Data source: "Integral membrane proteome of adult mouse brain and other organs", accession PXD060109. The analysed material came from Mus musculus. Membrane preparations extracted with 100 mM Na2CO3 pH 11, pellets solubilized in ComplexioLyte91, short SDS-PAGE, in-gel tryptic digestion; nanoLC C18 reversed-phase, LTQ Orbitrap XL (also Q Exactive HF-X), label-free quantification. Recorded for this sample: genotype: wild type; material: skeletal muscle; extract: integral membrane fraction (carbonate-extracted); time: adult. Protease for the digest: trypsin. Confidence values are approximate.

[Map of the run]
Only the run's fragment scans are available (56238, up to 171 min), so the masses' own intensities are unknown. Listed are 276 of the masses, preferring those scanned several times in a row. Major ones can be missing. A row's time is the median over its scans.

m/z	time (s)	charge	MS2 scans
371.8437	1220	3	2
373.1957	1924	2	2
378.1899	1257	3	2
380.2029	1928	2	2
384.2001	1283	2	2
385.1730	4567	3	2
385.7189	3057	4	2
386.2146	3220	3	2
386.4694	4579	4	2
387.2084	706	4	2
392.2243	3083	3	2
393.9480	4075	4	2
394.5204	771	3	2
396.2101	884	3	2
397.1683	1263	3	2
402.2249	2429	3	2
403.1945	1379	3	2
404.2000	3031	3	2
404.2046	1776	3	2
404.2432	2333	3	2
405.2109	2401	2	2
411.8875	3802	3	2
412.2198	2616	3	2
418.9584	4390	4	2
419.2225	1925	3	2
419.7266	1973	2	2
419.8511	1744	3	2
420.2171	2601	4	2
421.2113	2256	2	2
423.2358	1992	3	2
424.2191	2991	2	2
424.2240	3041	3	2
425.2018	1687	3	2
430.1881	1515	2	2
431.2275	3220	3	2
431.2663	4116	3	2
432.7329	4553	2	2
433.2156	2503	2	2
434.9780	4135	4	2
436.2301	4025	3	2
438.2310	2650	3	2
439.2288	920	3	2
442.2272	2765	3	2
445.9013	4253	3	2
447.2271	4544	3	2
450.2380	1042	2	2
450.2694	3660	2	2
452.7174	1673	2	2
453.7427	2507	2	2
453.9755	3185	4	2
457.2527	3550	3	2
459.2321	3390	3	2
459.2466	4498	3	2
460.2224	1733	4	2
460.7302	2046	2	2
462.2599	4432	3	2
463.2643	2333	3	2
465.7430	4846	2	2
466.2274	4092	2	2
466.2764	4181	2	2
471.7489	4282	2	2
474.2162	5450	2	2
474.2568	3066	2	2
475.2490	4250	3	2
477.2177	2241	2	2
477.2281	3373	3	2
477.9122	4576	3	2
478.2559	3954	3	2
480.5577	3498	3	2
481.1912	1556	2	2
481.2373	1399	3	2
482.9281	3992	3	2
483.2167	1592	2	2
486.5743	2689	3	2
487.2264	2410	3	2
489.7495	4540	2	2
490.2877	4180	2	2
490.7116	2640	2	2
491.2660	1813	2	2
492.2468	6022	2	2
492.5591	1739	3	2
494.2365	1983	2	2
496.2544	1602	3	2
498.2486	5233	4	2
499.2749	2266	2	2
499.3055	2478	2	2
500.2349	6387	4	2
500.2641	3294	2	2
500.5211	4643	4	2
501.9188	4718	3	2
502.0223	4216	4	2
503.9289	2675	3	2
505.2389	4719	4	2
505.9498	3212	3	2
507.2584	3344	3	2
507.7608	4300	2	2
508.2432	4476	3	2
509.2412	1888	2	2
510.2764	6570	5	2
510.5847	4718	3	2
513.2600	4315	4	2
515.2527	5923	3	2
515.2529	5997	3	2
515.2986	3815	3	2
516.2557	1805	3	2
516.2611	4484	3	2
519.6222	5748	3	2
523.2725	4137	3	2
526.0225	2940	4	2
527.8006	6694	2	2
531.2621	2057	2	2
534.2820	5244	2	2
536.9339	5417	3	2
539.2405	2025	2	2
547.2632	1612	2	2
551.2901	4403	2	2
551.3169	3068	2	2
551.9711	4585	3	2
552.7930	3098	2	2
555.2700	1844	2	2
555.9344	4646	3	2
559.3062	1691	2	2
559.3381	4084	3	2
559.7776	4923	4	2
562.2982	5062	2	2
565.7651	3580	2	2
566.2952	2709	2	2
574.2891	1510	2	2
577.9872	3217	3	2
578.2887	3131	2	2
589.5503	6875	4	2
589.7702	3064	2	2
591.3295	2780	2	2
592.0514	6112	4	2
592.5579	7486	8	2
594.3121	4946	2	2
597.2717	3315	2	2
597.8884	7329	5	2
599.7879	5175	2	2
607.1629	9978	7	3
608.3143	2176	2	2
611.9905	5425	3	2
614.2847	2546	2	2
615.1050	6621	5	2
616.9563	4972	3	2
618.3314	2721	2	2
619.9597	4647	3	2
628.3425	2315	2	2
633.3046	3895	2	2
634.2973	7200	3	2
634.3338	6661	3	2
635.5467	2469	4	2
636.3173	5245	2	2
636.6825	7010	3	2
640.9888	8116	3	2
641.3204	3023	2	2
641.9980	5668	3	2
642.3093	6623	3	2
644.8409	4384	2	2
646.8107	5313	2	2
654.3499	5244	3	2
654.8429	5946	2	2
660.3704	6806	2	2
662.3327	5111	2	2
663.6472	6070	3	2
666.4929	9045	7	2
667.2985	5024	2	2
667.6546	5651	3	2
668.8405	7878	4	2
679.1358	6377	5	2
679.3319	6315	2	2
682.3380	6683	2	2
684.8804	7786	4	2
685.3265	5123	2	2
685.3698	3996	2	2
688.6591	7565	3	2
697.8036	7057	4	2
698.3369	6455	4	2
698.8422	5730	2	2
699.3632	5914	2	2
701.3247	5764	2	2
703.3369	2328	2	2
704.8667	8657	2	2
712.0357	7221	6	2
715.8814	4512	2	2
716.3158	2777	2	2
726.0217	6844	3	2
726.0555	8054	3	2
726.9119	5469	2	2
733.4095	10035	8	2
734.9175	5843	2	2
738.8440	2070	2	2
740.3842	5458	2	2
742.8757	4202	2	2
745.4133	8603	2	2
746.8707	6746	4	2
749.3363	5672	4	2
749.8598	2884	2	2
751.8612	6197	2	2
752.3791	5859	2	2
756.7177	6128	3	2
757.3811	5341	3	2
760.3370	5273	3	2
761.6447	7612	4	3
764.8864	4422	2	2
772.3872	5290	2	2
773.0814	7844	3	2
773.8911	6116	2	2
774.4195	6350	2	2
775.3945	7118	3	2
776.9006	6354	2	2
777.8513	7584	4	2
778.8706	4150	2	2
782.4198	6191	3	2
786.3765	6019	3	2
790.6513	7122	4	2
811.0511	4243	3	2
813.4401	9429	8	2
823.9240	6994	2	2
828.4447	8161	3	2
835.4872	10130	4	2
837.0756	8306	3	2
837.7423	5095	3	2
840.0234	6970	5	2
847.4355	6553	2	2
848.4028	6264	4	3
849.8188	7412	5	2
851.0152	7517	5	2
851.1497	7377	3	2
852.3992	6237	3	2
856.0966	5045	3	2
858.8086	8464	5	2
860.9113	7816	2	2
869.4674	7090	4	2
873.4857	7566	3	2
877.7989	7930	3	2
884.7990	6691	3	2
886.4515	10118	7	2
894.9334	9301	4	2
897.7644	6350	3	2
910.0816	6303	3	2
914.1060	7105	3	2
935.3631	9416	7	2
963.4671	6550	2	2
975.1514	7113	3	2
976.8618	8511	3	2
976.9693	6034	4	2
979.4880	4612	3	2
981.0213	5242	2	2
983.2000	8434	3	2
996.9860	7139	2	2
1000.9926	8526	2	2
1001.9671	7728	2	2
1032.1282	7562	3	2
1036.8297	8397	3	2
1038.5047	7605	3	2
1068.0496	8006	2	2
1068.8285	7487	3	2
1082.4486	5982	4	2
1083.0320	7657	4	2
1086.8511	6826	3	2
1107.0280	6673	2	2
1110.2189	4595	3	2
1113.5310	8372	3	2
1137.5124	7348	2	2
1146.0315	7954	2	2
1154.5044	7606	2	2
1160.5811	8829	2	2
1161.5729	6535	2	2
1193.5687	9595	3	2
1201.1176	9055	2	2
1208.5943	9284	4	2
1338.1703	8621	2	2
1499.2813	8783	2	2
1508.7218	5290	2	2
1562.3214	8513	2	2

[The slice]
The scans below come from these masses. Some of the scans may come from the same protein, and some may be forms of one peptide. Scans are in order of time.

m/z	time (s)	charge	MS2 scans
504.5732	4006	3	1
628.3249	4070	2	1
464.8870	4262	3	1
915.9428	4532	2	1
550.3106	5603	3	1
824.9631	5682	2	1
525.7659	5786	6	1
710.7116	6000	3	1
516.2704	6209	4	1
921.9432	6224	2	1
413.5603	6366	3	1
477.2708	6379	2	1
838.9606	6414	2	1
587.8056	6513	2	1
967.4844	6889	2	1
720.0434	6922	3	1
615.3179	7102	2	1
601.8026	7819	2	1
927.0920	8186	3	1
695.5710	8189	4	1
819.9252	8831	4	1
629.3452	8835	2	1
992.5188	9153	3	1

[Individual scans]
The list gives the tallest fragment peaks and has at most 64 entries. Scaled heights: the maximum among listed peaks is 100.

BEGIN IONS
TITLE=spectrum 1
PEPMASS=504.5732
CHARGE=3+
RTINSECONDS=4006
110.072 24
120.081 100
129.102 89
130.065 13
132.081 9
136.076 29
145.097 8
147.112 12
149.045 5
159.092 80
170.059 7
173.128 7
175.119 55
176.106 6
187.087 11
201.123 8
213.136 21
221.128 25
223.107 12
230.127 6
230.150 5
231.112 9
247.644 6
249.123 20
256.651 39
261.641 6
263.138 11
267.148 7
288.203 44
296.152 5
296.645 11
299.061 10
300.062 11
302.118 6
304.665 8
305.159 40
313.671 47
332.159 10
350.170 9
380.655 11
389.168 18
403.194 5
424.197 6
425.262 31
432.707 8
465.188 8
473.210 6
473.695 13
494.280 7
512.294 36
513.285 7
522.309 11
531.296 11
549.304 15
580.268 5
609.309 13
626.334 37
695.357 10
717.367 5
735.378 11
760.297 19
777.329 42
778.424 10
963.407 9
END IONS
Best hit: KTFTAWC[+47.9847]NSHLR (90%)
Protein: Alpha-actinin-3 (Actn3, O88990) (or a close relative)
Annotation:
mz,ion
175.12,y1
288.20,y2
425.26,y3
213.14,y3++
512.29,y4
256.65,y4++
626.33,y5
313.67,y5++
777.33,y6
389.17,y6++
963.41,y7
230.15,b2
549.30,b5
735.38,b6
494.28,y4-H2O
247.64,y4-H2O++
609.31,y5-NH3
304.67,y5-H2O++
305.16,y5-NH3++
760.30,y6-NH3
380.66,y6-NH3++
473.70,y7-NH3++
531.30,b5-H2O
717.37,b6-H2O
221.13,internal-TF-CO
231.11,internal-TF-H2O
249.12,internal-TF
332.16,internal-TFT-H2O
350.17,internal-TFT
110.07,imm. H
120.08,imm. F
159.09,imm. W

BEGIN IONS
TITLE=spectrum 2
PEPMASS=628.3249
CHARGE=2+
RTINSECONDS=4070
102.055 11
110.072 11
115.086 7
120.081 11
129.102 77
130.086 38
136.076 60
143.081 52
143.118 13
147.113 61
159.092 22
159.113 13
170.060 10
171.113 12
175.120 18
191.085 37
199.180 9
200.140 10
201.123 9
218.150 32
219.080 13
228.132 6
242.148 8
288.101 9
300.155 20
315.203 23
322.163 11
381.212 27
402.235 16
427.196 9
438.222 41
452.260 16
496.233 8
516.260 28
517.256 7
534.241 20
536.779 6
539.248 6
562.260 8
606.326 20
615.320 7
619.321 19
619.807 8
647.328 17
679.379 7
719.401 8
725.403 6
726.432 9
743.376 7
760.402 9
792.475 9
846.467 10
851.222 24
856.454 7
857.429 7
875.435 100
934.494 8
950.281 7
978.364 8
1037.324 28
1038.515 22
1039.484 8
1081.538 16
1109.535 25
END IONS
Best hit: [+27.9949]-HRPDLIDYAK (80%)
Protein: Alpha-actinin-3 (Actn3, O88990), if the peptide is right
Annotation:
mz,ion
147.11,y1
218.15,y2
381.21,y3
934.49,y8
322.16,b2
534.24,b4
647.33,b5
760.40,b6
875.44,b7
438.22,b7++
1109.54,b9
129.10,y1-H2O
130.09,y1-NH3
200.14,y2-H2O
201.12,y2-NH3
743.38,b6-NH3
857.43,b7-H2O
1081.54,a9
619.32,p-H2O++
619.81,p-NH3++
110.07,imm. H
136.08,imm. Y

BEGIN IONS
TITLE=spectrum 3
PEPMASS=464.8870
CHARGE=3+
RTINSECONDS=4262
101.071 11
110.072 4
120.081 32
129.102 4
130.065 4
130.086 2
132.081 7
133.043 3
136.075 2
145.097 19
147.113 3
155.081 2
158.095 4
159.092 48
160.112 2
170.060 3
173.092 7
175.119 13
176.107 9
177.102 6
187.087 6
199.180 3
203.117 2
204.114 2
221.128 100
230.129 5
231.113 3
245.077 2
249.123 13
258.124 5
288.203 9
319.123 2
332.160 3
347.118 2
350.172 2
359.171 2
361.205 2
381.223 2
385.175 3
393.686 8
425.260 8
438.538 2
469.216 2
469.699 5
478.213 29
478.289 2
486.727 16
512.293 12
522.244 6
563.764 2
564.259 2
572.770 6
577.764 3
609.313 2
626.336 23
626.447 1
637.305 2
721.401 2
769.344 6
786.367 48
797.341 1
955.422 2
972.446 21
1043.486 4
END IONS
Compared with scan 1, the neutral mass is about 119.06 Da lighter. Recurring here: that scan's y1, y2, y3, y4 and y5.
Best hit: TFTAWC[+57.0215]NSHLR (99%)
Protein: Alpha-actinin-3 (Actn3, O88990) (or a close relative)
Annotation:
mz,ion
175.12,y1
288.20,y2
425.26,y3
512.29,y4
626.34,y5
786.37,y6
393.69,y6++
972.45,y7
486.73,y7++
1043.49,y8
522.24,y8++
572.77,y9++
249.12,b2
350.17,b3
609.31,y5-NH3
769.34,y6-NH3
385.18,y6-NH3++
955.42,y7-NH3
478.21,y7-NH3++
563.76,y9-H2O++
564.26,y9-NH3++
231.11,b2-H2O
332.16,b3-H2O
221.13,a2
145.10,internal-TA-CO
155.08,internal-TA-H2O
173.09,internal-TA
230.13,internal-AW-CO
258.12,internal-AW
319.12,internal-WC[+57.0215]-CO
347.12,internal-WC[+57.0215]
359.17,internal-TAW
110.07,imm. H
120.08,imm. F
133.04,imm. C(cam)
159.09,imm. W

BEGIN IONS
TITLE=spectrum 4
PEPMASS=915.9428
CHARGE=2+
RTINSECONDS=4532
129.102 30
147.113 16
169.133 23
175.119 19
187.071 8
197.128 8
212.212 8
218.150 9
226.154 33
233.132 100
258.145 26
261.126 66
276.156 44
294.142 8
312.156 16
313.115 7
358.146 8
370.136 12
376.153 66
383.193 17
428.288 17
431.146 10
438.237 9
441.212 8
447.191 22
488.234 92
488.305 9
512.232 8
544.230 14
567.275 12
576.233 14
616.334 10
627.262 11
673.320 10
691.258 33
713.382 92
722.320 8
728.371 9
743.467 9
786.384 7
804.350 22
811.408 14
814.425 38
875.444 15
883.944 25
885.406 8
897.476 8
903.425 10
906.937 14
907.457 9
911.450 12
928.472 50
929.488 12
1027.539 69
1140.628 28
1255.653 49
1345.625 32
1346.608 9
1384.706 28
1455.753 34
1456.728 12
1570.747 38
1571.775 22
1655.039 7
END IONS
Best hit: M[+15.9949]LDAEDIVNTPKPDEK (99%)
Protein: Alpha-actinin-3 (Actn3, O88990)
Annotation:
mz,ion
147.11,y1
276.16,y2
488.23,y4
616.33,y5
713.38,y6
814.43,y7
928.47,y8
1027.54,y9
1140.63,y10
1255.65,y11
1384.71,y12
1455.75,y13
728.37,y13++
1570.75,y14
261.13,b2
376.15,b3
447.19,b4
576.23,b5
691.26,b6
804.35,b7
903.43,b8
129.10,y1-H2O
258.15,y2-H2O
911.45,y8-NH3
197.13,b2-CH4SO
312.16,b3-CH4SO
358.15,b3-H2O
383.19,b4-CH4SO
512.23,b5-CH4SO
627.26,b6-CH4SO
885.41,b8-H2O
233.13,a2
883.94,p-CH4SO++
906.94,p-H2O++
187.07,internal-DA
226.15,internal-PK
438.24,internal-PKPD
567.28,internal-PKPDE

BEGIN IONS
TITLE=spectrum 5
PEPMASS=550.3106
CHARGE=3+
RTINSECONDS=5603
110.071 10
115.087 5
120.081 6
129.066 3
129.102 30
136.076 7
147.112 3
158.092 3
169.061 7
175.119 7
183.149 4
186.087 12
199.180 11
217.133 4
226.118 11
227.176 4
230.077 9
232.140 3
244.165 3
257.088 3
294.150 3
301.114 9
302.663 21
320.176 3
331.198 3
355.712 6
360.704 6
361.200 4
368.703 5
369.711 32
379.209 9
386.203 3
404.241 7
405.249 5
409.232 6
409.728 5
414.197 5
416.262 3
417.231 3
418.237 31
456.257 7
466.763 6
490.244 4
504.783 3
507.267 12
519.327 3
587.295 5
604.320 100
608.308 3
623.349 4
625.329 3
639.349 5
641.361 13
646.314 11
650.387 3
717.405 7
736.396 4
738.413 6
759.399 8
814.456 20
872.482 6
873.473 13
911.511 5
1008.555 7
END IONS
Best hit: GQDIKVPPPLPQFGR (99%)
Protein: Creatine kinase S-type, mitochondrial (Ckmt2, Q6P8J7)
Annotation:
mz,ion
175.12,y1
232.14,y2
379.21,y3
507.27,y4
604.32,y5
302.66,y5++
717.41,y6
814.46,y7
911.51,y8
456.26,y8++
1008.56,y9
504.78,y9++
186.09,b2
301.11,b3
414.20,b4
641.36,b6
738.41,b7
369.71,b7++
418.24,b8++
466.76,b9++
490.24,y4-NH3
587.30,y5-NH3
294.15,y5-NH3++
169.06,b2-NH3
623.35,b6-H2O
360.70,b7-H2O++
361.20,b7-NH3++
409.23,b8-H2O++
409.73,b8-NH3++
158.09,a2
386.20,a4
226.12,internal-PQ
405.25,internal-PPPL
120.08,imm. F
Probably co-isolated: DNLIDDLQR, 2+, precursor 551.28. Ions: b2 230.08, y3 416.26, y5 646.31, y6 759.40, y7 872.48

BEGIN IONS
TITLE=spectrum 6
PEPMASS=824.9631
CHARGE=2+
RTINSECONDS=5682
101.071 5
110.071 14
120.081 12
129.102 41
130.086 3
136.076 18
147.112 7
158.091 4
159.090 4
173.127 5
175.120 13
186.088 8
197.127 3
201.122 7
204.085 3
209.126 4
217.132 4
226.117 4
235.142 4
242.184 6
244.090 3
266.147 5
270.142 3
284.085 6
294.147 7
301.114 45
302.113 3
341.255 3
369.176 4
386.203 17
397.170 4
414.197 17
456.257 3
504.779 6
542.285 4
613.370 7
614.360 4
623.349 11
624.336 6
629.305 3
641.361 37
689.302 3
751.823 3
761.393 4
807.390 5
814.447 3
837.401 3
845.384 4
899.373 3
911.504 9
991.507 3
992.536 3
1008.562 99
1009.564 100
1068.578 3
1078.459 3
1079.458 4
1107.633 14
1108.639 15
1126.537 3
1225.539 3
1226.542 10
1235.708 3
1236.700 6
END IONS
Same neutral mass as scan 5, at another charge. The peaks in common include scan 5's b4, b6, y1, y7, y8, y8++, y9 and y9++.
Best hit: GQDIKVPPPLPQFGR (99%)
Protein: Creatine kinase S-type, mitochondrial (Ckmt2, Q6P8J7)
Annotation:
mz,ion
175.12,y1
814.45,y7
911.50,y8
456.26,y8++
1008.56,y9
504.78,y9++
1107.63,y10
1235.71,y11
186.09,b2
301.11,b3
414.20,b4
542.29,b5
641.36,b6
284.09,b3-NH3
397.17,b4-NH3
623.35,b6-H2O
624.34,b6-NH3
158.09,a2
386.20,a4
197.13,internal-VP
226.12,internal-PQ
242.18,internal-IK
244.09,internal-QD
341.26,internal-IKV
101.07,imm. Q
120.08,imm. F
1009.56,y9 iso1
1108.64,y10 iso1

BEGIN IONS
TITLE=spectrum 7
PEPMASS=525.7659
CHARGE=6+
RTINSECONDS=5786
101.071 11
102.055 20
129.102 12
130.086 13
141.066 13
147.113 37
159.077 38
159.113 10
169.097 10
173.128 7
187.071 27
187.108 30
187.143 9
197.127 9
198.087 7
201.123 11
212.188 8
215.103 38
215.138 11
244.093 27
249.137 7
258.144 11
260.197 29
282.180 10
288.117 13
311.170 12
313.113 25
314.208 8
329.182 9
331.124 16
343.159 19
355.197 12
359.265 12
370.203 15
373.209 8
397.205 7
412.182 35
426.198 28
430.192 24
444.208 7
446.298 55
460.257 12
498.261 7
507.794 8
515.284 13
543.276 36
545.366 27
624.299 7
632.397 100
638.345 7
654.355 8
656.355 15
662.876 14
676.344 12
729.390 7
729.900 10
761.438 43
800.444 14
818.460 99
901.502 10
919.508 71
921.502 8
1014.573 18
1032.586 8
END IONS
Best hit: TGQ[+0.9840]LAAIKVM[+15.9949]DVTGDEEEEIKQEINMLK (35%); else TGQ[+0.9840]LAAIKVMDVTGDEEEEIKQEINM[+15.9949]LK (25%)
Positional isomers that this scan does not fully resolve.
Protein: Traf2 and NCK-interacting protein kinase (Tnik, P83510), if the peptide is right
Annotation for the first candidate:
mz,ion
147.11,y1
260.20,y2
159.08,b2
288.12,b3
543.28,b6
656.36,b7
129.10,y1-H2O
130.09,y1-NH3
729.39,y6-H2O
141.07,b2-H2O
638.35,b7-H2O
515.28,a6
101.07,imm. Q
102.06,imm. E

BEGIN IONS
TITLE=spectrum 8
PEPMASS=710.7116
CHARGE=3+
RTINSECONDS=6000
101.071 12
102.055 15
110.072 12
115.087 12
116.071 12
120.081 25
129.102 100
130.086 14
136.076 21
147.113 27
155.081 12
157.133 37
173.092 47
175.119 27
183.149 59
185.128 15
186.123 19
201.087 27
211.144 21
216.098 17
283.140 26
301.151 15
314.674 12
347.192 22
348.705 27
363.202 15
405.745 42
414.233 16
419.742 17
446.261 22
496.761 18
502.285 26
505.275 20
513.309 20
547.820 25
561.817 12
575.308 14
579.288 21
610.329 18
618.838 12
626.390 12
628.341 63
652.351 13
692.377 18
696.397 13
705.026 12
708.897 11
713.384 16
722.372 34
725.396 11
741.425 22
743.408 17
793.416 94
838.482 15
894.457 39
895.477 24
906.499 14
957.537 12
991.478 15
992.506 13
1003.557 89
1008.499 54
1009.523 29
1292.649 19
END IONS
Best hit: LRKDDPIGNLNTAFEVAEK (99%)
Protein: Alpha-actinin-3 (Actn3, O88990)
Annotation:
mz,ion
147.11,y1
347.19,y3
446.26,y4
575.31,y5
722.37,y6
793.42,y7
894.46,y8
1008.50,y9
1292.65,y12
513.31,b4
628.34,b5
314.67,b5++
725.40,b6
363.20,b6++
838.48,b7
419.74,b7++
505.28,b9++
561.82,b10++
618.84,b11++
992.51,b18++
129.10,y1-H2O
130.09,y1-NH3
991.48,y9-NH3
610.33,b5-H2O
496.76,b9-NH3++
155.08,internal-TA-H2O
173.09,internal-TA
183.15,internal-PI-CO
201.09,internal-AE
211.14,internal-PI
216.10,internal-NT
102.06,imm. E
120.08,imm. F

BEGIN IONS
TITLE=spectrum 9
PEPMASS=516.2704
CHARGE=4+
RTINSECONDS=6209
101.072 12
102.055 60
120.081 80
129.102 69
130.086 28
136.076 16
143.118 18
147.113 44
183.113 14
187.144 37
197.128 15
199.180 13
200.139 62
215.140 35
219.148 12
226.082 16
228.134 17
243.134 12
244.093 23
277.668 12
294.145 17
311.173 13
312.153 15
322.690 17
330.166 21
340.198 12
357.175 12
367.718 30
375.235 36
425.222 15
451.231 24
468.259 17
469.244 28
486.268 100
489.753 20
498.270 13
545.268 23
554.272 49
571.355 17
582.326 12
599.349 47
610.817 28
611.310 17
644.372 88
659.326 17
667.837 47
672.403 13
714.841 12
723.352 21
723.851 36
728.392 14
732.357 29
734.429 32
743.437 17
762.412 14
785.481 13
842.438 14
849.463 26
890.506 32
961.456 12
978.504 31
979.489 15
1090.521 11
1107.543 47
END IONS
Best hit: KAGTQIENIEEDFRNGLK (99%)
Protein: Alpha-actinin-3 (Actn3, O88990) (or a close relative)
Annotation:
mz,ion
147.11,y1
734.43,y6
367.72,y6++
849.46,y7
978.50,y8
489.75,y8++
1107.54,y9
554.27,y9++
610.82,y10++
667.84,y11++
732.36,y12++
200.14,b2
486.27,b5
599.35,b6
728.39,b7
842.44,b8
129.10,y1-H2O
130.09,y1-NH3
1090.52,y9-NH3
545.27,y9-H2O++
659.33,y11-NH3++
723.35,y12-H2O++
723.85,y12-NH3++
183.11,b2-NH3
120.08,b3-H2O++
340.20,b4-H2O
468.26,b5-H2O
469.24,b5-NH3
582.33,b6-NH3
571.36,a6
215.14,internal-IE-CO
226.08,internal-EN-H2O
228.13,internal-NI
243.13,internal-IE
244.09,internal-EN
357.18,internal-IEN
101.07,imm. Q
102.06,imm. E

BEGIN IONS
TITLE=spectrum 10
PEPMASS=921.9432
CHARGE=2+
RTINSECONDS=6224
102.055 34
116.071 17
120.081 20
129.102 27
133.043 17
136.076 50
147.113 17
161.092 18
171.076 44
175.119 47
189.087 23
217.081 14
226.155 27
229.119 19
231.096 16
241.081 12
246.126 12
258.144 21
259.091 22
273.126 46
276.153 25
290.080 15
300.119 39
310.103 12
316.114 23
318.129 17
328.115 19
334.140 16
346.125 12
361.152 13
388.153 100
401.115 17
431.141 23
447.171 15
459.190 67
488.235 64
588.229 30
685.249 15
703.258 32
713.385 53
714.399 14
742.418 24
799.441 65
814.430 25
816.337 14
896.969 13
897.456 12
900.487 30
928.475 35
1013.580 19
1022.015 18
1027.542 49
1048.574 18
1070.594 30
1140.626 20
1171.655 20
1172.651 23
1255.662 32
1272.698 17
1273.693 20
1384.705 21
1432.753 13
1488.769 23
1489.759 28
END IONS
Compared with scan 4, this peptide measures about 12.00 Da heavier. Recurring here: that scan's y4, y6, y7, y8, y9, y10, y11 and y12. Moved by the same mass: scan 4's b2 to 273.13, b3 to 388.15, b4 to 459.19, b5 to 588.23, b6 to 703.26.
Best hit: [+27.9949]-MLDAEDIVNTPKPDEK (85%)
Protein: Alpha-actinin-3 (Actn3, O88990)
Annotation:
mz,ion
147.11,y1
276.15,y2
488.24,y4
713.39,y6
814.43,y7
928.48,y8
1027.54,y9
1140.63,y10
1255.66,y11
1384.71,y12
273.13,b2
388.15,b3
459.19,b4
588.23,b5
703.26,b6
816.34,b7
129.10,y1-H2O
258.14,y2-H2O
685.25,b6-H2O
316.11,internal-DAE
431.14,internal-DAED
102.06,imm. E

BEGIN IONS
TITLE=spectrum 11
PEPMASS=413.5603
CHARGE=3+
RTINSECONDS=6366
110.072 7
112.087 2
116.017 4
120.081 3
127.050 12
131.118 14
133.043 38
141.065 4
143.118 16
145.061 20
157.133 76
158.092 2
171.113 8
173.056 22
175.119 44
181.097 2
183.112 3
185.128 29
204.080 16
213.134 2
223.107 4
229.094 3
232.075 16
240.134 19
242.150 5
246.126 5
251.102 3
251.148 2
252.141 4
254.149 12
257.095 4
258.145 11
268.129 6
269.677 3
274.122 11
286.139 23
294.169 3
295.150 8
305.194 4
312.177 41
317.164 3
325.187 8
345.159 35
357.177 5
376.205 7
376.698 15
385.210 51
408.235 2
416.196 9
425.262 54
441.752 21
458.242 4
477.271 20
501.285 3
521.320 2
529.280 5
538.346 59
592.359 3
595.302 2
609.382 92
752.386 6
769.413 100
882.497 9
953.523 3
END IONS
Best hit: DGLALC[+57.0215]ALIHR (99%)
Protein: Alpha-actinin-3 (Actn3, O88990)
Annotation:
mz,ion
175.12,y1
312.18,y2
425.26,y3
213.13,y3++
538.35,y4
269.68,y4++
609.38,y5
305.19,y5++
769.41,y6
385.21,y6++
882.50,y7
441.75,y7++
477.27,y8++
173.06,b2
286.14,b3
357.18,b4
158.09,y1-NH3
294.17,y2-H2O
295.15,y2-NH3
408.24,y3-NH3
521.32,y4-NH3
592.36,y5-NH3
752.39,y6-NH3
376.70,y6-NH3++
268.13,b3-H2O
145.06,a2
258.15,a3
143.12,internal-GL-CO
157.13,internal-LA-CO
171.11,internal-GL
185.13,internal-LA
204.08,internal-C[+57.0215]A-CO
232.08,internal-C[+57.0215]A
242.15,internal-GLA
246.13,internal-LC[+57.0215]-CO
251.15,internal-IH
274.12,internal-LC[+57.0215]
345.16,internal-ALC[+57.0215]
416.20,internal-ALC[+57.0215]A
458.24,internal-LALC[+57.0215]
110.07,imm. H
112.09,imm. R-NH3
133.04,imm. C(cam)

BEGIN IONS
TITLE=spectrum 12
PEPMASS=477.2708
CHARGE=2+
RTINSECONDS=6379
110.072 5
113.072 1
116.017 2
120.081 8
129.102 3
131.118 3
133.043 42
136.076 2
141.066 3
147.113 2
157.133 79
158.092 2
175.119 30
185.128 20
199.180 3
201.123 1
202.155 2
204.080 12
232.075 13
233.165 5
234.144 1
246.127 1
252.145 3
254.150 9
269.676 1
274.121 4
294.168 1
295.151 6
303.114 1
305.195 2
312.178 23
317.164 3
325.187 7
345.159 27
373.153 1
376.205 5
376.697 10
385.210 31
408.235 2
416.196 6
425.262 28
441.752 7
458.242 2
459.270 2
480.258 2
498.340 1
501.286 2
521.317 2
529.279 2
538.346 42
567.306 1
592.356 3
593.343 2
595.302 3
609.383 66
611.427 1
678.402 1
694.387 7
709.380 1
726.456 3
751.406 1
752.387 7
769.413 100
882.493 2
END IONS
Relative to scan 11, this peptide measures about 285.13 Da lighter. Recurring here: that scan's y4, y4++, y5, y5++, y6, y6++, y7 and y7++.
Best hit: ALC[+57.0215]ALIHR (99%)
Protein: Alpha-actinin-3 (Actn3, O88990) (or a close relative)
Annotation:
mz,ion
175.12,y1
312.18,y2
425.26,y3
538.35,y4
269.68,y4++
609.38,y5
305.20,y5++
769.41,y6
385.21,y6++
882.49,y7
441.75,y7++
185.13,b2
345.16,b3
416.20,b4
529.28,b5
158.09,y1-NH3
294.17,y2-H2O
295.15,y2-NH3
408.24,y3-NH3
521.32,y4-NH3
592.36,y5-NH3
752.39,y6-NH3
376.70,y6-NH3++
157.13,a2
317.16,a3
501.29,a5
204.08,internal-C[+57.0215]A-CO
232.08,internal-C[+57.0215]A
246.13,internal-LC[+57.0215]-CO
274.12,internal-LC[+57.0215]
458.24,internal-LC[+57.0215]AL
110.07,imm. H
133.04,imm. C(cam)

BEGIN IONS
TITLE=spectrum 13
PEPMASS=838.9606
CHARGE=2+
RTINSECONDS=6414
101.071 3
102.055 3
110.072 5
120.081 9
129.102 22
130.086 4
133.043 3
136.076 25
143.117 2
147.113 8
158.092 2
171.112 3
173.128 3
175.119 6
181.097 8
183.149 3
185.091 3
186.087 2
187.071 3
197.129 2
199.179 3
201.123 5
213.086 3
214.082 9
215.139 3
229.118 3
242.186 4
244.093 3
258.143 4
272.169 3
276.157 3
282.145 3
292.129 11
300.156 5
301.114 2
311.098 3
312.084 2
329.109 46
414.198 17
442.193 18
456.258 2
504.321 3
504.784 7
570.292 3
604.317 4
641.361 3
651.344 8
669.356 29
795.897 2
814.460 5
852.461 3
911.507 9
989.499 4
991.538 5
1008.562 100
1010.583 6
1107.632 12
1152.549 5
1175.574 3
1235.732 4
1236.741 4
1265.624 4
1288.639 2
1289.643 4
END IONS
Compared with scan 6, the neutral mass is about 27.99 Da heavier. Recurring here: scan 6's y1, y7, y8, y8++, y9, y9++, y10 and y11. Shifted by that mass: that scan's b2 to 214.08, b3 to 329.11, b4 to 442.19, b5 to 570.29, b6 to 669.36.
Best hit: [+27.9949]-GQDIKVPPPLPQFGR (85%)
Protein: Creatine kinase S-type, mitochondrial (Ckmt2, Q6P8J7)
Annotation:
mz,ion
175.12,y1
604.32,y5
814.46,y7
911.51,y8
456.26,y8++
1008.56,y9
504.78,y9++
1107.63,y10
1235.73,y11
214.08,b2
329.11,b3
442.19,b4
570.29,b5
669.36,b6
158.09,y1-NH3
991.54,y9-NH3
311.10,b3-H2O
312.08,b3-NH3
651.34,b6-H2O
186.09,a2
301.11,a3
414.20,a4
641.36,a6
197.13,internal-VP
201.12,internal-DI-CO
229.12,internal-DI
242.19,internal-IK
244.09,internal-QD
101.07,imm. Q
120.08,imm. F
1236.74,y11 iso1

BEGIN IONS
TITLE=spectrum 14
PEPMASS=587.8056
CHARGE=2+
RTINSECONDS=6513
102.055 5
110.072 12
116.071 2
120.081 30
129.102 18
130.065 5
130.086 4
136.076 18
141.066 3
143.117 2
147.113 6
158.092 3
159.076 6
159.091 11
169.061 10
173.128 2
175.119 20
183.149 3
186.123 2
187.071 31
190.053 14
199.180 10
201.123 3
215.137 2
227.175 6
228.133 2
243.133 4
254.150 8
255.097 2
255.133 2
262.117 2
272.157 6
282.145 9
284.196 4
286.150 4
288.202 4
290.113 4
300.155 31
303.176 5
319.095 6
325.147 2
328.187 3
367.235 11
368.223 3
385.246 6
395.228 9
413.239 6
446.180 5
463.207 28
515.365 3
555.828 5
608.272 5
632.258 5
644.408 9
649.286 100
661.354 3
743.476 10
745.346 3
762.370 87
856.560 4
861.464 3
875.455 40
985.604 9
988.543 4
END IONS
Best hit: EGLLLWC[+57.0215]QR (99%)
Protein: Alpha-actinin-3 (Actn3, O88990) (or a close relative)
Annotation:
mz,ion
175.12,y1
303.18,y2
463.21,y3
649.29,y4
325.15,y4++
762.37,y5
875.46,y6
988.54,y7
187.07,b2
300.16,b3
413.24,b4
158.09,y1-NH3
286.15,y2-NH3
446.18,y3-NH3
632.26,y4-NH3
745.35,y5-NH3
169.06,b2-H2O
282.15,b3-H2O
395.23,b4-H2O
102.06,a1
159.08,a2
272.16,a3
385.25,a4
199.18,internal-LL-CO
227.18,internal-LL
284.20,internal-GLL
159.09,imm. W

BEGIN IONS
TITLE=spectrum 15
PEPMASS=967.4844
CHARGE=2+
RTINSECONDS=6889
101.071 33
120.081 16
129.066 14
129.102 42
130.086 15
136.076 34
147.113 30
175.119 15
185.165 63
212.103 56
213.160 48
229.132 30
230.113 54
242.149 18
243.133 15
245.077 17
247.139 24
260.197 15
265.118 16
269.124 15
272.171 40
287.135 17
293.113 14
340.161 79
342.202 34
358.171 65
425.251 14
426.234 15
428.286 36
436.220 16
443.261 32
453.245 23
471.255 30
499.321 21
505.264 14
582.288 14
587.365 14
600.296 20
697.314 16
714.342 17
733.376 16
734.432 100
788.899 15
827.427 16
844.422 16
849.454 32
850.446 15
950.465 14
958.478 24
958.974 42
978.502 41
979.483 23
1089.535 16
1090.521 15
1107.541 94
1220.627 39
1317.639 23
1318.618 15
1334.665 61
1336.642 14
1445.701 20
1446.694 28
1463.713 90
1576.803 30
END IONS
Against scan 9, the neutral mass is about 128.10 Da lighter. Shared peaks include scan 9's y1, y6, y7, y8 and y9. Moved by the same mass: that scan's b5 to 358.17 (b4 here), b6 to 471.26 (b5 here), b7 to 600.30 (b6 here), b8 to 714.34 (b7 here).
Best hit: AGTQIENIEEDFRNGLK (99%)
Protein: Alpha-actinin-3 (Actn3, O88990) (or a close relative)
Annotation:
mz,ion
147.11,y1
260.20,y2
587.37,y5
734.43,y6
849.45,y7
978.50,y8
1107.54,y9
1220.63,y10
1334.67,y11
1463.71,y12
1576.80,y13
788.90,y13++
129.07,b2
230.11,b3
358.17,b4
471.26,b5
600.30,b6
714.34,b7
827.43,b8
129.10,y1-H2O
130.09,y1-NH3
1089.54,y9-H2O
1090.52,y9-NH3
1317.64,y11-NH3
1445.70,y12-H2O
1446.69,y12-NH3
844.42,y14-NH3++
212.10,b3-H2O
340.16,b4-H2O
453.25,b5-H2O
582.29,b6-H2O
697.31,b7-NH3
101.07,a2
443.26,a5
958.48,p-H2O++
958.97,p-NH3++
242.15,internal-QI
243.13,internal-IE
245.08,internal-ED
269.12,internal-GTQ-H2O
287.14,internal-GTQ
120.08,imm. F

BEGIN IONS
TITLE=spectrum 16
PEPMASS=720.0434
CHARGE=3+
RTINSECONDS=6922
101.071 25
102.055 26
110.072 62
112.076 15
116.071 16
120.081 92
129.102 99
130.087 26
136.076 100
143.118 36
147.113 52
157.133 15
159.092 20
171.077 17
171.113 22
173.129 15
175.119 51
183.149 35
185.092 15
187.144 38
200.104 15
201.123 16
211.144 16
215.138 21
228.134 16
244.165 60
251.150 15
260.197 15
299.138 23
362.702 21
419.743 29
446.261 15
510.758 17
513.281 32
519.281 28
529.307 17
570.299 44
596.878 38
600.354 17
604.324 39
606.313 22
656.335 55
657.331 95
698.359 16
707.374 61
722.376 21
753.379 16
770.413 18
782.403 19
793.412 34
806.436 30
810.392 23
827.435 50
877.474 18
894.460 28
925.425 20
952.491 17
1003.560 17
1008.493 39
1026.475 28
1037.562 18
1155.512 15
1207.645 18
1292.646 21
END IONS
Relative to scan 8, the neutral mass is about 28.00 Da heavier. Recurring here: scan 8's y1, y4, y6, y7, y8, y9 and y12. Shifted by that mass, divided by the ion's charge: that scan's b5 to 656.34, b6 to 753.38, b9++ to 519.28.
Best hit: [+27.9949]-LRKDDPIGNLNTAFEVAEK (55%); else LRK[+27.9949]DDPIGNLNTAFEVAEK (10%)
Positional isomers that this scan does not fully resolve.
Protein: Alpha-actinin-3 (Actn3, O88990), if the peptide is right
Annotation for the first candidate:
mz,ion
147.11,y1
446.26,y4
722.38,y6
793.41,y7
894.46,y8
1008.49,y9
1292.65,y12
656.34,b5
753.38,b6
519.28,b9++
129.10,y1-H2O
130.09,y1-NH3
510.76,b9-NH3++
102.06,imm. E
120.08,imm. F

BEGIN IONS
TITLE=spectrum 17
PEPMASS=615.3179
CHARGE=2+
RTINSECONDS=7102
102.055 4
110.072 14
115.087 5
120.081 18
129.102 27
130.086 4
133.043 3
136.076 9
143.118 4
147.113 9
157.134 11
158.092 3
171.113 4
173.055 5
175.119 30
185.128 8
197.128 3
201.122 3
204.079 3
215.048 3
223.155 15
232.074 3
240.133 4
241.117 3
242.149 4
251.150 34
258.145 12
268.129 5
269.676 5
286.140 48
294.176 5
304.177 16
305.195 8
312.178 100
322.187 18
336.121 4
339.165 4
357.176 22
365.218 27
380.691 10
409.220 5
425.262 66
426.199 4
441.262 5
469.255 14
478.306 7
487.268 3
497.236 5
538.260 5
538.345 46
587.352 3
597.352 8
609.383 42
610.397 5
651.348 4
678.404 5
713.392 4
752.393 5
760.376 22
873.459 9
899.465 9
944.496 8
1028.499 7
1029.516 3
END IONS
Compared with scan 11, this peptide measures about 9.04 Da lighter. Recurring here: scan 11's b3, b4, y1, y2, y3, y4, y5 and y5++. Shifted by that mass, divided by the ion's charge: scan 11's y6 to 760.38, y6++ to 380.69, y7 to 873.46.
Best hit: DGLALC[+47.9847]ALIHR (90%)
Protein: Alpha-actinin-3 (Actn3, O88990)
Annotation:
mz,ion
175.12,y1
312.18,y2
425.26,y3
538.35,y4
609.38,y5
305.20,y5++
760.38,y6
380.69,y6++
873.46,y7
944.50,y8
173.06,b2
286.14,b3
357.18,b4
158.09,y1-NH3
268.13,b3-H2O
339.17,b4-H2O
258.15,a3
143.12,internal-GL-CO
157.13,internal-LA-CO
171.11,internal-GL
185.13,internal-LA
223.16,internal-IH-CO
242.15,internal-GLA
251.15,internal-IH
336.12,internal-ALC[+47.9847]
110.07,imm. H

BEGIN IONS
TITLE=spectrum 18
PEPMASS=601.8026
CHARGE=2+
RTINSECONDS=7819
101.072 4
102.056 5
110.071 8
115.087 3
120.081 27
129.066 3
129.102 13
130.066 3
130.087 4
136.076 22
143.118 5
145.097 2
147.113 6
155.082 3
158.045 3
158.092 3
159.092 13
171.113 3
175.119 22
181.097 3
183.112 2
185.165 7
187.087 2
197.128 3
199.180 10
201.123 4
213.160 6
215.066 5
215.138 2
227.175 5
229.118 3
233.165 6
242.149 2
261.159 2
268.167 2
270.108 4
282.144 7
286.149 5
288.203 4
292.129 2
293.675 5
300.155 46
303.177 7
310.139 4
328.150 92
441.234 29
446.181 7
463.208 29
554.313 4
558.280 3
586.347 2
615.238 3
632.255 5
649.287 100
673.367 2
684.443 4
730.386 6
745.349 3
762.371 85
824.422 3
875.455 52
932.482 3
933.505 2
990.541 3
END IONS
Relative to scan 14, this peptide measures about 27.99 Da heavier. Shared peaks include scan 14's y1, y2, y3, y4, y5 and y6. Moved by the same mass: that scan's b2 to 215.07, b3 to 328.15, b4 to 441.23.
Best hit: [+27.9949]-EGLLLWC[+57.0215]QR (90%)
Protein: Alpha-actinin-3 (Actn3, O88990) (or a close relative)
Annotation:
mz,ion
175.12,y1
303.18,y2
463.21,y3
649.29,y4
762.37,y5
875.46,y6
158.05,b1
215.07,b2
328.15,b3
441.23,b4
554.31,b5
158.09,y1-NH3
286.15,y2-NH3
446.18,y3-NH3
632.26,y4-NH3
745.35,y5-NH3
310.14,b3-H2O
300.16,a3
143.12,internal-GL-CO
171.11,internal-GL
199.18,internal-LL-CO
227.18,internal-LL
101.07,imm. Q
102.06,imm. E
159.09,imm. W

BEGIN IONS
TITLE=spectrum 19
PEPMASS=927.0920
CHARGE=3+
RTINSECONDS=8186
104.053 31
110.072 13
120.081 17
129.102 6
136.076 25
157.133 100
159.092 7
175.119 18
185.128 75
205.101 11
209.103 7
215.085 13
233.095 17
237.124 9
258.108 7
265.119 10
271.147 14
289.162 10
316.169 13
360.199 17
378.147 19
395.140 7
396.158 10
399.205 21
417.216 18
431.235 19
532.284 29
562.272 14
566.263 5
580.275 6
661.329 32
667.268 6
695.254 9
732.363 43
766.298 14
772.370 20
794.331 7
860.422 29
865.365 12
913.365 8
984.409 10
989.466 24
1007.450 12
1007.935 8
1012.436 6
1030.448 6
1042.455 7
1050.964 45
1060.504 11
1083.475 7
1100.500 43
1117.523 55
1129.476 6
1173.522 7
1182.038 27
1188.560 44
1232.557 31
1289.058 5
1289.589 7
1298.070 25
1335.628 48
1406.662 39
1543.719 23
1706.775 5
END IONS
Best hit: AIMTYVSC[+57.0215]FYHAFAGAEQAETAANR (99%)
Protein: Alpha-actinin-3 (Actn3, O88990) (or a close relative)
Annotation:
mz,ion
175.12,y1
289.16,y2
360.20,y3
431.24,y4
532.28,y5
661.33,y6
732.36,y7
860.42,y8
989.47,y9
1060.50,y10
1117.52,y11
1188.56,y12
1335.63,y13
1406.66,y14
1543.72,y15
772.37,y15++
1706.78,y16
1007.45,y18++
1050.96,y19++
1100.50,y20++
1182.04,y21++
1232.56,y22++
1298.07,y23++
185.13,b2
316.17,b3
417.22,b4
580.28,b5
1042.46,y19-NH3++
1173.52,y21-NH3++
1289.06,y23-H2O++
399.21,b4-H2O
562.27,b5-H2O
157.13,a2
205.10,internal-MT-CO
209.10,internal-HA
215.09,internal-MT-H2O
233.10,internal-MT
237.12,internal-TY-CO
258.11,internal-EQ
265.12,internal-TY
378.15,internal-MTY-H2O
395.14,internal-SC[+57.0215]F
396.16,internal-MTY
104.05,imm. M
110.07,imm. H
120.08,imm. F
136.08,imm. Y

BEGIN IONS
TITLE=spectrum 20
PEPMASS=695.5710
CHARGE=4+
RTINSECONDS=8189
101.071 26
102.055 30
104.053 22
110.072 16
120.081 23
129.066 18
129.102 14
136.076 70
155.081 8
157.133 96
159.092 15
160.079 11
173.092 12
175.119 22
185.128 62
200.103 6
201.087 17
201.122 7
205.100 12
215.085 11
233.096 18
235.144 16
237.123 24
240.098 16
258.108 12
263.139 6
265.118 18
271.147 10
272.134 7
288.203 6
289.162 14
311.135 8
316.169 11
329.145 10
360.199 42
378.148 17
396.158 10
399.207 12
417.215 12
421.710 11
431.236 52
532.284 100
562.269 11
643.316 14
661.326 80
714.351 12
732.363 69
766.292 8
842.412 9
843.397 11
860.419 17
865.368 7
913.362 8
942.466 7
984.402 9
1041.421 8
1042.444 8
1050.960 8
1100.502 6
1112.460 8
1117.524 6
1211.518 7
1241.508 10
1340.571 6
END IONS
The same neutral mass as scan 19, in a different charge state and at about the same time. Shared peaks include that scan's y4, y5, y6, y7, y8, y11, y19++ and y20++.
Best hit: AIMTYVSC[+57.0215]FYHAFAGAEQAETAANR (99%)
Protein: Alpha-actinin-3 (Actn3, O88990) (or a close relative)
Annotation:
mz,ion
175.12,y1
289.16,y2
360.20,y3
431.24,y4
532.28,y5
661.33,y6
732.36,y7
860.42,y8
1117.52,y11
1050.96,y19++
1100.50,y20++
185.13,b2
316.17,b3
417.22,b4
272.13,y2-NH3
643.32,y6-H2O
714.35,y7-H2O
842.41,y8-H2O
843.40,y8-NH3
421.71,y8-H2O++
1042.44,y19-NH3++
399.21,b4-H2O
562.27,b5-H2O
157.13,a2
129.07,internal-AG
155.08,internal-TA-H2O
173.09,internal-TA
200.10,internal-QA
201.09,internal-AE
205.10,internal-MT-CO
215.09,internal-MT-H2O
233.10,internal-MT
235.14,internal-YV-CO
237.12,internal-TY-CO
240.10,internal-EQ-H2O
258.11,internal-EQ
263.14,internal-YV
265.12,internal-TY
311.14,internal-AEQ-H2O
329.15,internal-AEQ
378.15,internal-MTY-H2O
396.16,internal-MTY
101.07,imm. Q
102.06,imm. E
104.05,imm. M
110.07,imm. H
120.08,imm. F
136.08,imm. Y

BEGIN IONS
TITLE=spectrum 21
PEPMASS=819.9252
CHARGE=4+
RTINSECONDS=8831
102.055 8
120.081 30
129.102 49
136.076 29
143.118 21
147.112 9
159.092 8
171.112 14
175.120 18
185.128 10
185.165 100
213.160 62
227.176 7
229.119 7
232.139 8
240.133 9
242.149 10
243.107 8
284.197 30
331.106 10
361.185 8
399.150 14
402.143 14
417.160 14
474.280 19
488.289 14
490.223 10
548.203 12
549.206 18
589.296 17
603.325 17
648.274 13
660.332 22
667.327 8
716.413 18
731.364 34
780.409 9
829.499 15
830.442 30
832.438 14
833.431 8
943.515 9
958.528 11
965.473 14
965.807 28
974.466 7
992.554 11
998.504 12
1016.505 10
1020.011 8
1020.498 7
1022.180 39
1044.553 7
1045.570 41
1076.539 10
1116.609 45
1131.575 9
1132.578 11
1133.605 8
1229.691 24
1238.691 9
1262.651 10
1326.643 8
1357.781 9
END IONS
Best hit: VLAVNQENEKLMEEYEKLASELLEWIR (99%)
Protein: Alpha-actinin-3 (Actn3, O88990)
Annotation:
mz,ion
175.12,y1
474.28,y3
603.33,y4
716.41,y5
829.50,y6
958.53,y7
1045.57,y8
1116.61,y9
1229.69,y10
1357.78,y11
1020.01,y16++
1076.54,y17++
1326.64,y21++
965.47,y23+++
998.50,y24+++
1022.18,y25+++
213.16,b2
284.20,b3
1238.69,b11
1131.58,y18-H2O++
185.17,a2
143.12,internal-AV-CO
171.11,internal-AV
185.13,internal-LA
227.18,internal-LL
243.11,internal-NQ
102.06,imm. E
136.08,imm. Y
159.09,imm. W
965.81,y23+++ iso1

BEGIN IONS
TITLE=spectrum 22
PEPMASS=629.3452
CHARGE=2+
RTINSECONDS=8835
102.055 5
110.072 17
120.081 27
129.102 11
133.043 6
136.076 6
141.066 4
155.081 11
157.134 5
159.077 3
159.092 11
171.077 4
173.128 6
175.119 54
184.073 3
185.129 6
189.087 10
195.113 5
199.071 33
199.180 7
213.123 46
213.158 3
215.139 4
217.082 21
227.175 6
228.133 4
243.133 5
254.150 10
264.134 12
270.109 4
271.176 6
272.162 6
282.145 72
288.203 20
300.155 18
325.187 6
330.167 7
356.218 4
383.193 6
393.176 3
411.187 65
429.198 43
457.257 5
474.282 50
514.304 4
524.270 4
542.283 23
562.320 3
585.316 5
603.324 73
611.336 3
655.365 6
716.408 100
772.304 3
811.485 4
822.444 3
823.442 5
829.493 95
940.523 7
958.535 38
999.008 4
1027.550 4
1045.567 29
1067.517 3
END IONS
Compared with scan 21, the neutral mass is about 2019.00 Da lighter. Recurring here: that scan's y1, y3, y4, y5, y6, y7 and y8.
Best hit: [+27.9949]-LASELLEWIR (90%)
Protein: Alpha-actinin-3 (Actn3, O88990) (or a close relative)
Annotation:
mz,ion
175.12,y1
288.20,y2
474.28,y3
603.32,y4
716.41,y5
829.49,y6
958.54,y7
1045.57,y8
213.12,b2
300.16,b3
429.20,b4
542.28,b5
655.37,b6
271.18,y2-NH3
457.26,y3-NH3
585.32,y4-H2O
811.49,y6-H2O
940.52,y7-H2O
1027.55,y8-H2O
195.11,b2-H2O
282.15,b3-H2O
411.19,b4-H2O
524.27,b5-H2O
185.13,a2
272.16,a3
141.07,internal-AS-H2O
159.08,internal-AS
189.09,internal-SE-CO
199.07,internal-SE-H2O
199.18,internal-LL-CO
215.14,internal-EL-CO
217.08,internal-SE
227.18,internal-LL
243.13,internal-EL
330.17,internal-SEL
356.22,internal-ELL
102.06,imm. E
159.09,imm. W

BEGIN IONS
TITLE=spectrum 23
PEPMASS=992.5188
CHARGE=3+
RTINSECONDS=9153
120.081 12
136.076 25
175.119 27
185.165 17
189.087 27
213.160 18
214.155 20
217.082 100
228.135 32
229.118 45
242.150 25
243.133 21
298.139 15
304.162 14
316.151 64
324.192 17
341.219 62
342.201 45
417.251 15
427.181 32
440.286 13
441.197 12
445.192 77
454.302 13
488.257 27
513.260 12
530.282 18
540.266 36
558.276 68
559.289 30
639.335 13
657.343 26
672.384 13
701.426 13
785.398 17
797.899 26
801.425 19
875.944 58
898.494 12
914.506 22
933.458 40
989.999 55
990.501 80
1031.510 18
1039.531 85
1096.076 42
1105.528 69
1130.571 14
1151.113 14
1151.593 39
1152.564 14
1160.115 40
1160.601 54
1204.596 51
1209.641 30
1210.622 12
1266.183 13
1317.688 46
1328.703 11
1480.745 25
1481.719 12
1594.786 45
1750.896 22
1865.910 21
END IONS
Best hit: SEVELVQIVIDGVNYLVDC[+57.0215]EK[+27.9949]KLER (50%); else SEVELVQIVIDGVNYLVDC[+57.0215]EKK[+27.9949]LER (35%)
Positional isomers that this scan does not fully resolve.
Protein: Creatine kinase S-type, mitochondrial (Ckmt2, Q6P8J7)
Annotation for the first candidate:
mz,ion
175.12,y1
304.16,y2
417.25,y3
701.43,y5
990.50,y7
1105.53,y8
1204.60,y9
1317.69,y10
1480.75,y11
1594.79,y12
797.90,y12++
1750.90,y14
875.94,y14++
1865.91,y15
933.46,y15++
990.00,y16++
1039.53,y17++
1096.08,y18++
1160.12,y19++
1209.64,y20++
1266.18,y21++
217.08,b2
316.15,b3
445.19,b4
558.28,b5
657.34,b6
785.40,b7
898.49,b8
1151.11,y19-H2O++
1151.59,y19-NH3++
298.14,b3-H2O
427.18,b4-H2O
540.27,b5-H2O
639.34,b6-H2O
189.09,a2
530.28,a5
185.17,internal-LV-CO
213.16,internal-LV
214.16,internal-QI-CO
228.14,internal-VQ
229.12,internal-EV
242.15,internal-QI
243.13,internal-EL
324.19,internal-VEL-H2O
341.22,internal-LVQ
342.20,internal-VEL
440.29,internal-VQIV
454.30,internal-LVQI
136.08,imm. Y

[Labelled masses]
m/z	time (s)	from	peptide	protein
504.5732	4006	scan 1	KTFTAWC[+47.9847]NSHLR	Actn3 (or a close relative)
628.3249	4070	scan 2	[+27.9949]-HRPDLIDYAK (uncertain)	Actn3, if the peptide is right
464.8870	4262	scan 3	TFTAWC[+57.0215]NSHLR	Actn3 (or a close relative)
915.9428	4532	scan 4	M[+15.9949]LDAEDIVNTPKPDEK	Actn3
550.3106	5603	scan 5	GQDIKVPPPLPQFGR	Ckmt2
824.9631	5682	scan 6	GQDIKVPPPLPQFGR	Ckmt2
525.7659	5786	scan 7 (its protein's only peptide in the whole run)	TGQ[+0.9840]LAAIKVM[+15.9949]DVTGDEEEEIKQEINMLK (only a guess)	Tnik, if the peptide is right (rests on one peptide)
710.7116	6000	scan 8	LRKDDPIGNLNTAFEVAEK	Actn3
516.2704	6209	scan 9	KAGTQIENIEEDFRNGLK	Actn3 (or a close relative)
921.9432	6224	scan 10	[+27.9949]-MLDAEDIVNTPKPDEK	Actn3
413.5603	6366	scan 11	DGLALC[+57.0215]ALIHR	Actn3
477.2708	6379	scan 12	ALC[+57.0215]ALIHR	Actn3 (or a close relative)
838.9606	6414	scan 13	[+27.9949]-GQDIKVPPPLPQFGR	Ckmt2
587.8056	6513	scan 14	EGLLLWC[+57.0215]QR	Actn3 (or a close relative)
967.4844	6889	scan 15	AGTQIENIEEDFRNGLK	Actn3 (or a close relative)
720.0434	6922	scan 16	[+27.9949]-LRKDDPIGNLNTAFEVAEK (uncertain)	Actn3, if the peptide is right
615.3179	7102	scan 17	DGLALC[+47.9847]ALIHR	Actn3
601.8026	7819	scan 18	[+27.9949]-EGLLLWC[+57.0215]QR	Actn3 (or a close relative)
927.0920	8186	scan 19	AIMTYVSC[+57.0215]FYHAFAGAEQAETAANR	Actn3 (or a close relative)
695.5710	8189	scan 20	AIMTYVSC[+57.0215]FYHAFAGAEQAETAANR	Actn3 (or a close relative)
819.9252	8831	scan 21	VLAVNQENEKLMEEYEKLASELLEWIR	Actn3
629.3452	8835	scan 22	[+27.9949]-LASELLEWIR	Actn3 (or a close relative)
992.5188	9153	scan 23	SEVELVQIVIDGVNYLVDC[+57.0215]EK[+27.9949]KLER (site uncertain)	Ckmt2

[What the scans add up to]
- Scans 1, 3, 4, 8, 9, 10, 11, 12, 14, 15, 17, 18, 19, 20, 21 and 22: 12 peptides of Alpha-actinin-3 (Actn3, O88990). These scans cover residues 48-77, 161-169, 188-198, 209-227, 234-274 and 278-304 of its 900 residues. 8 of the peptides could also come from a close relative. Scans 2 and 16 may belong here too.
- Scans 5, 6, 13 and 23: 2 peptides of Creatine kinase S-type, mitochondrial (Ckmt2, Q6P8J7). These scans cover residues 379-418 of its 419 residues.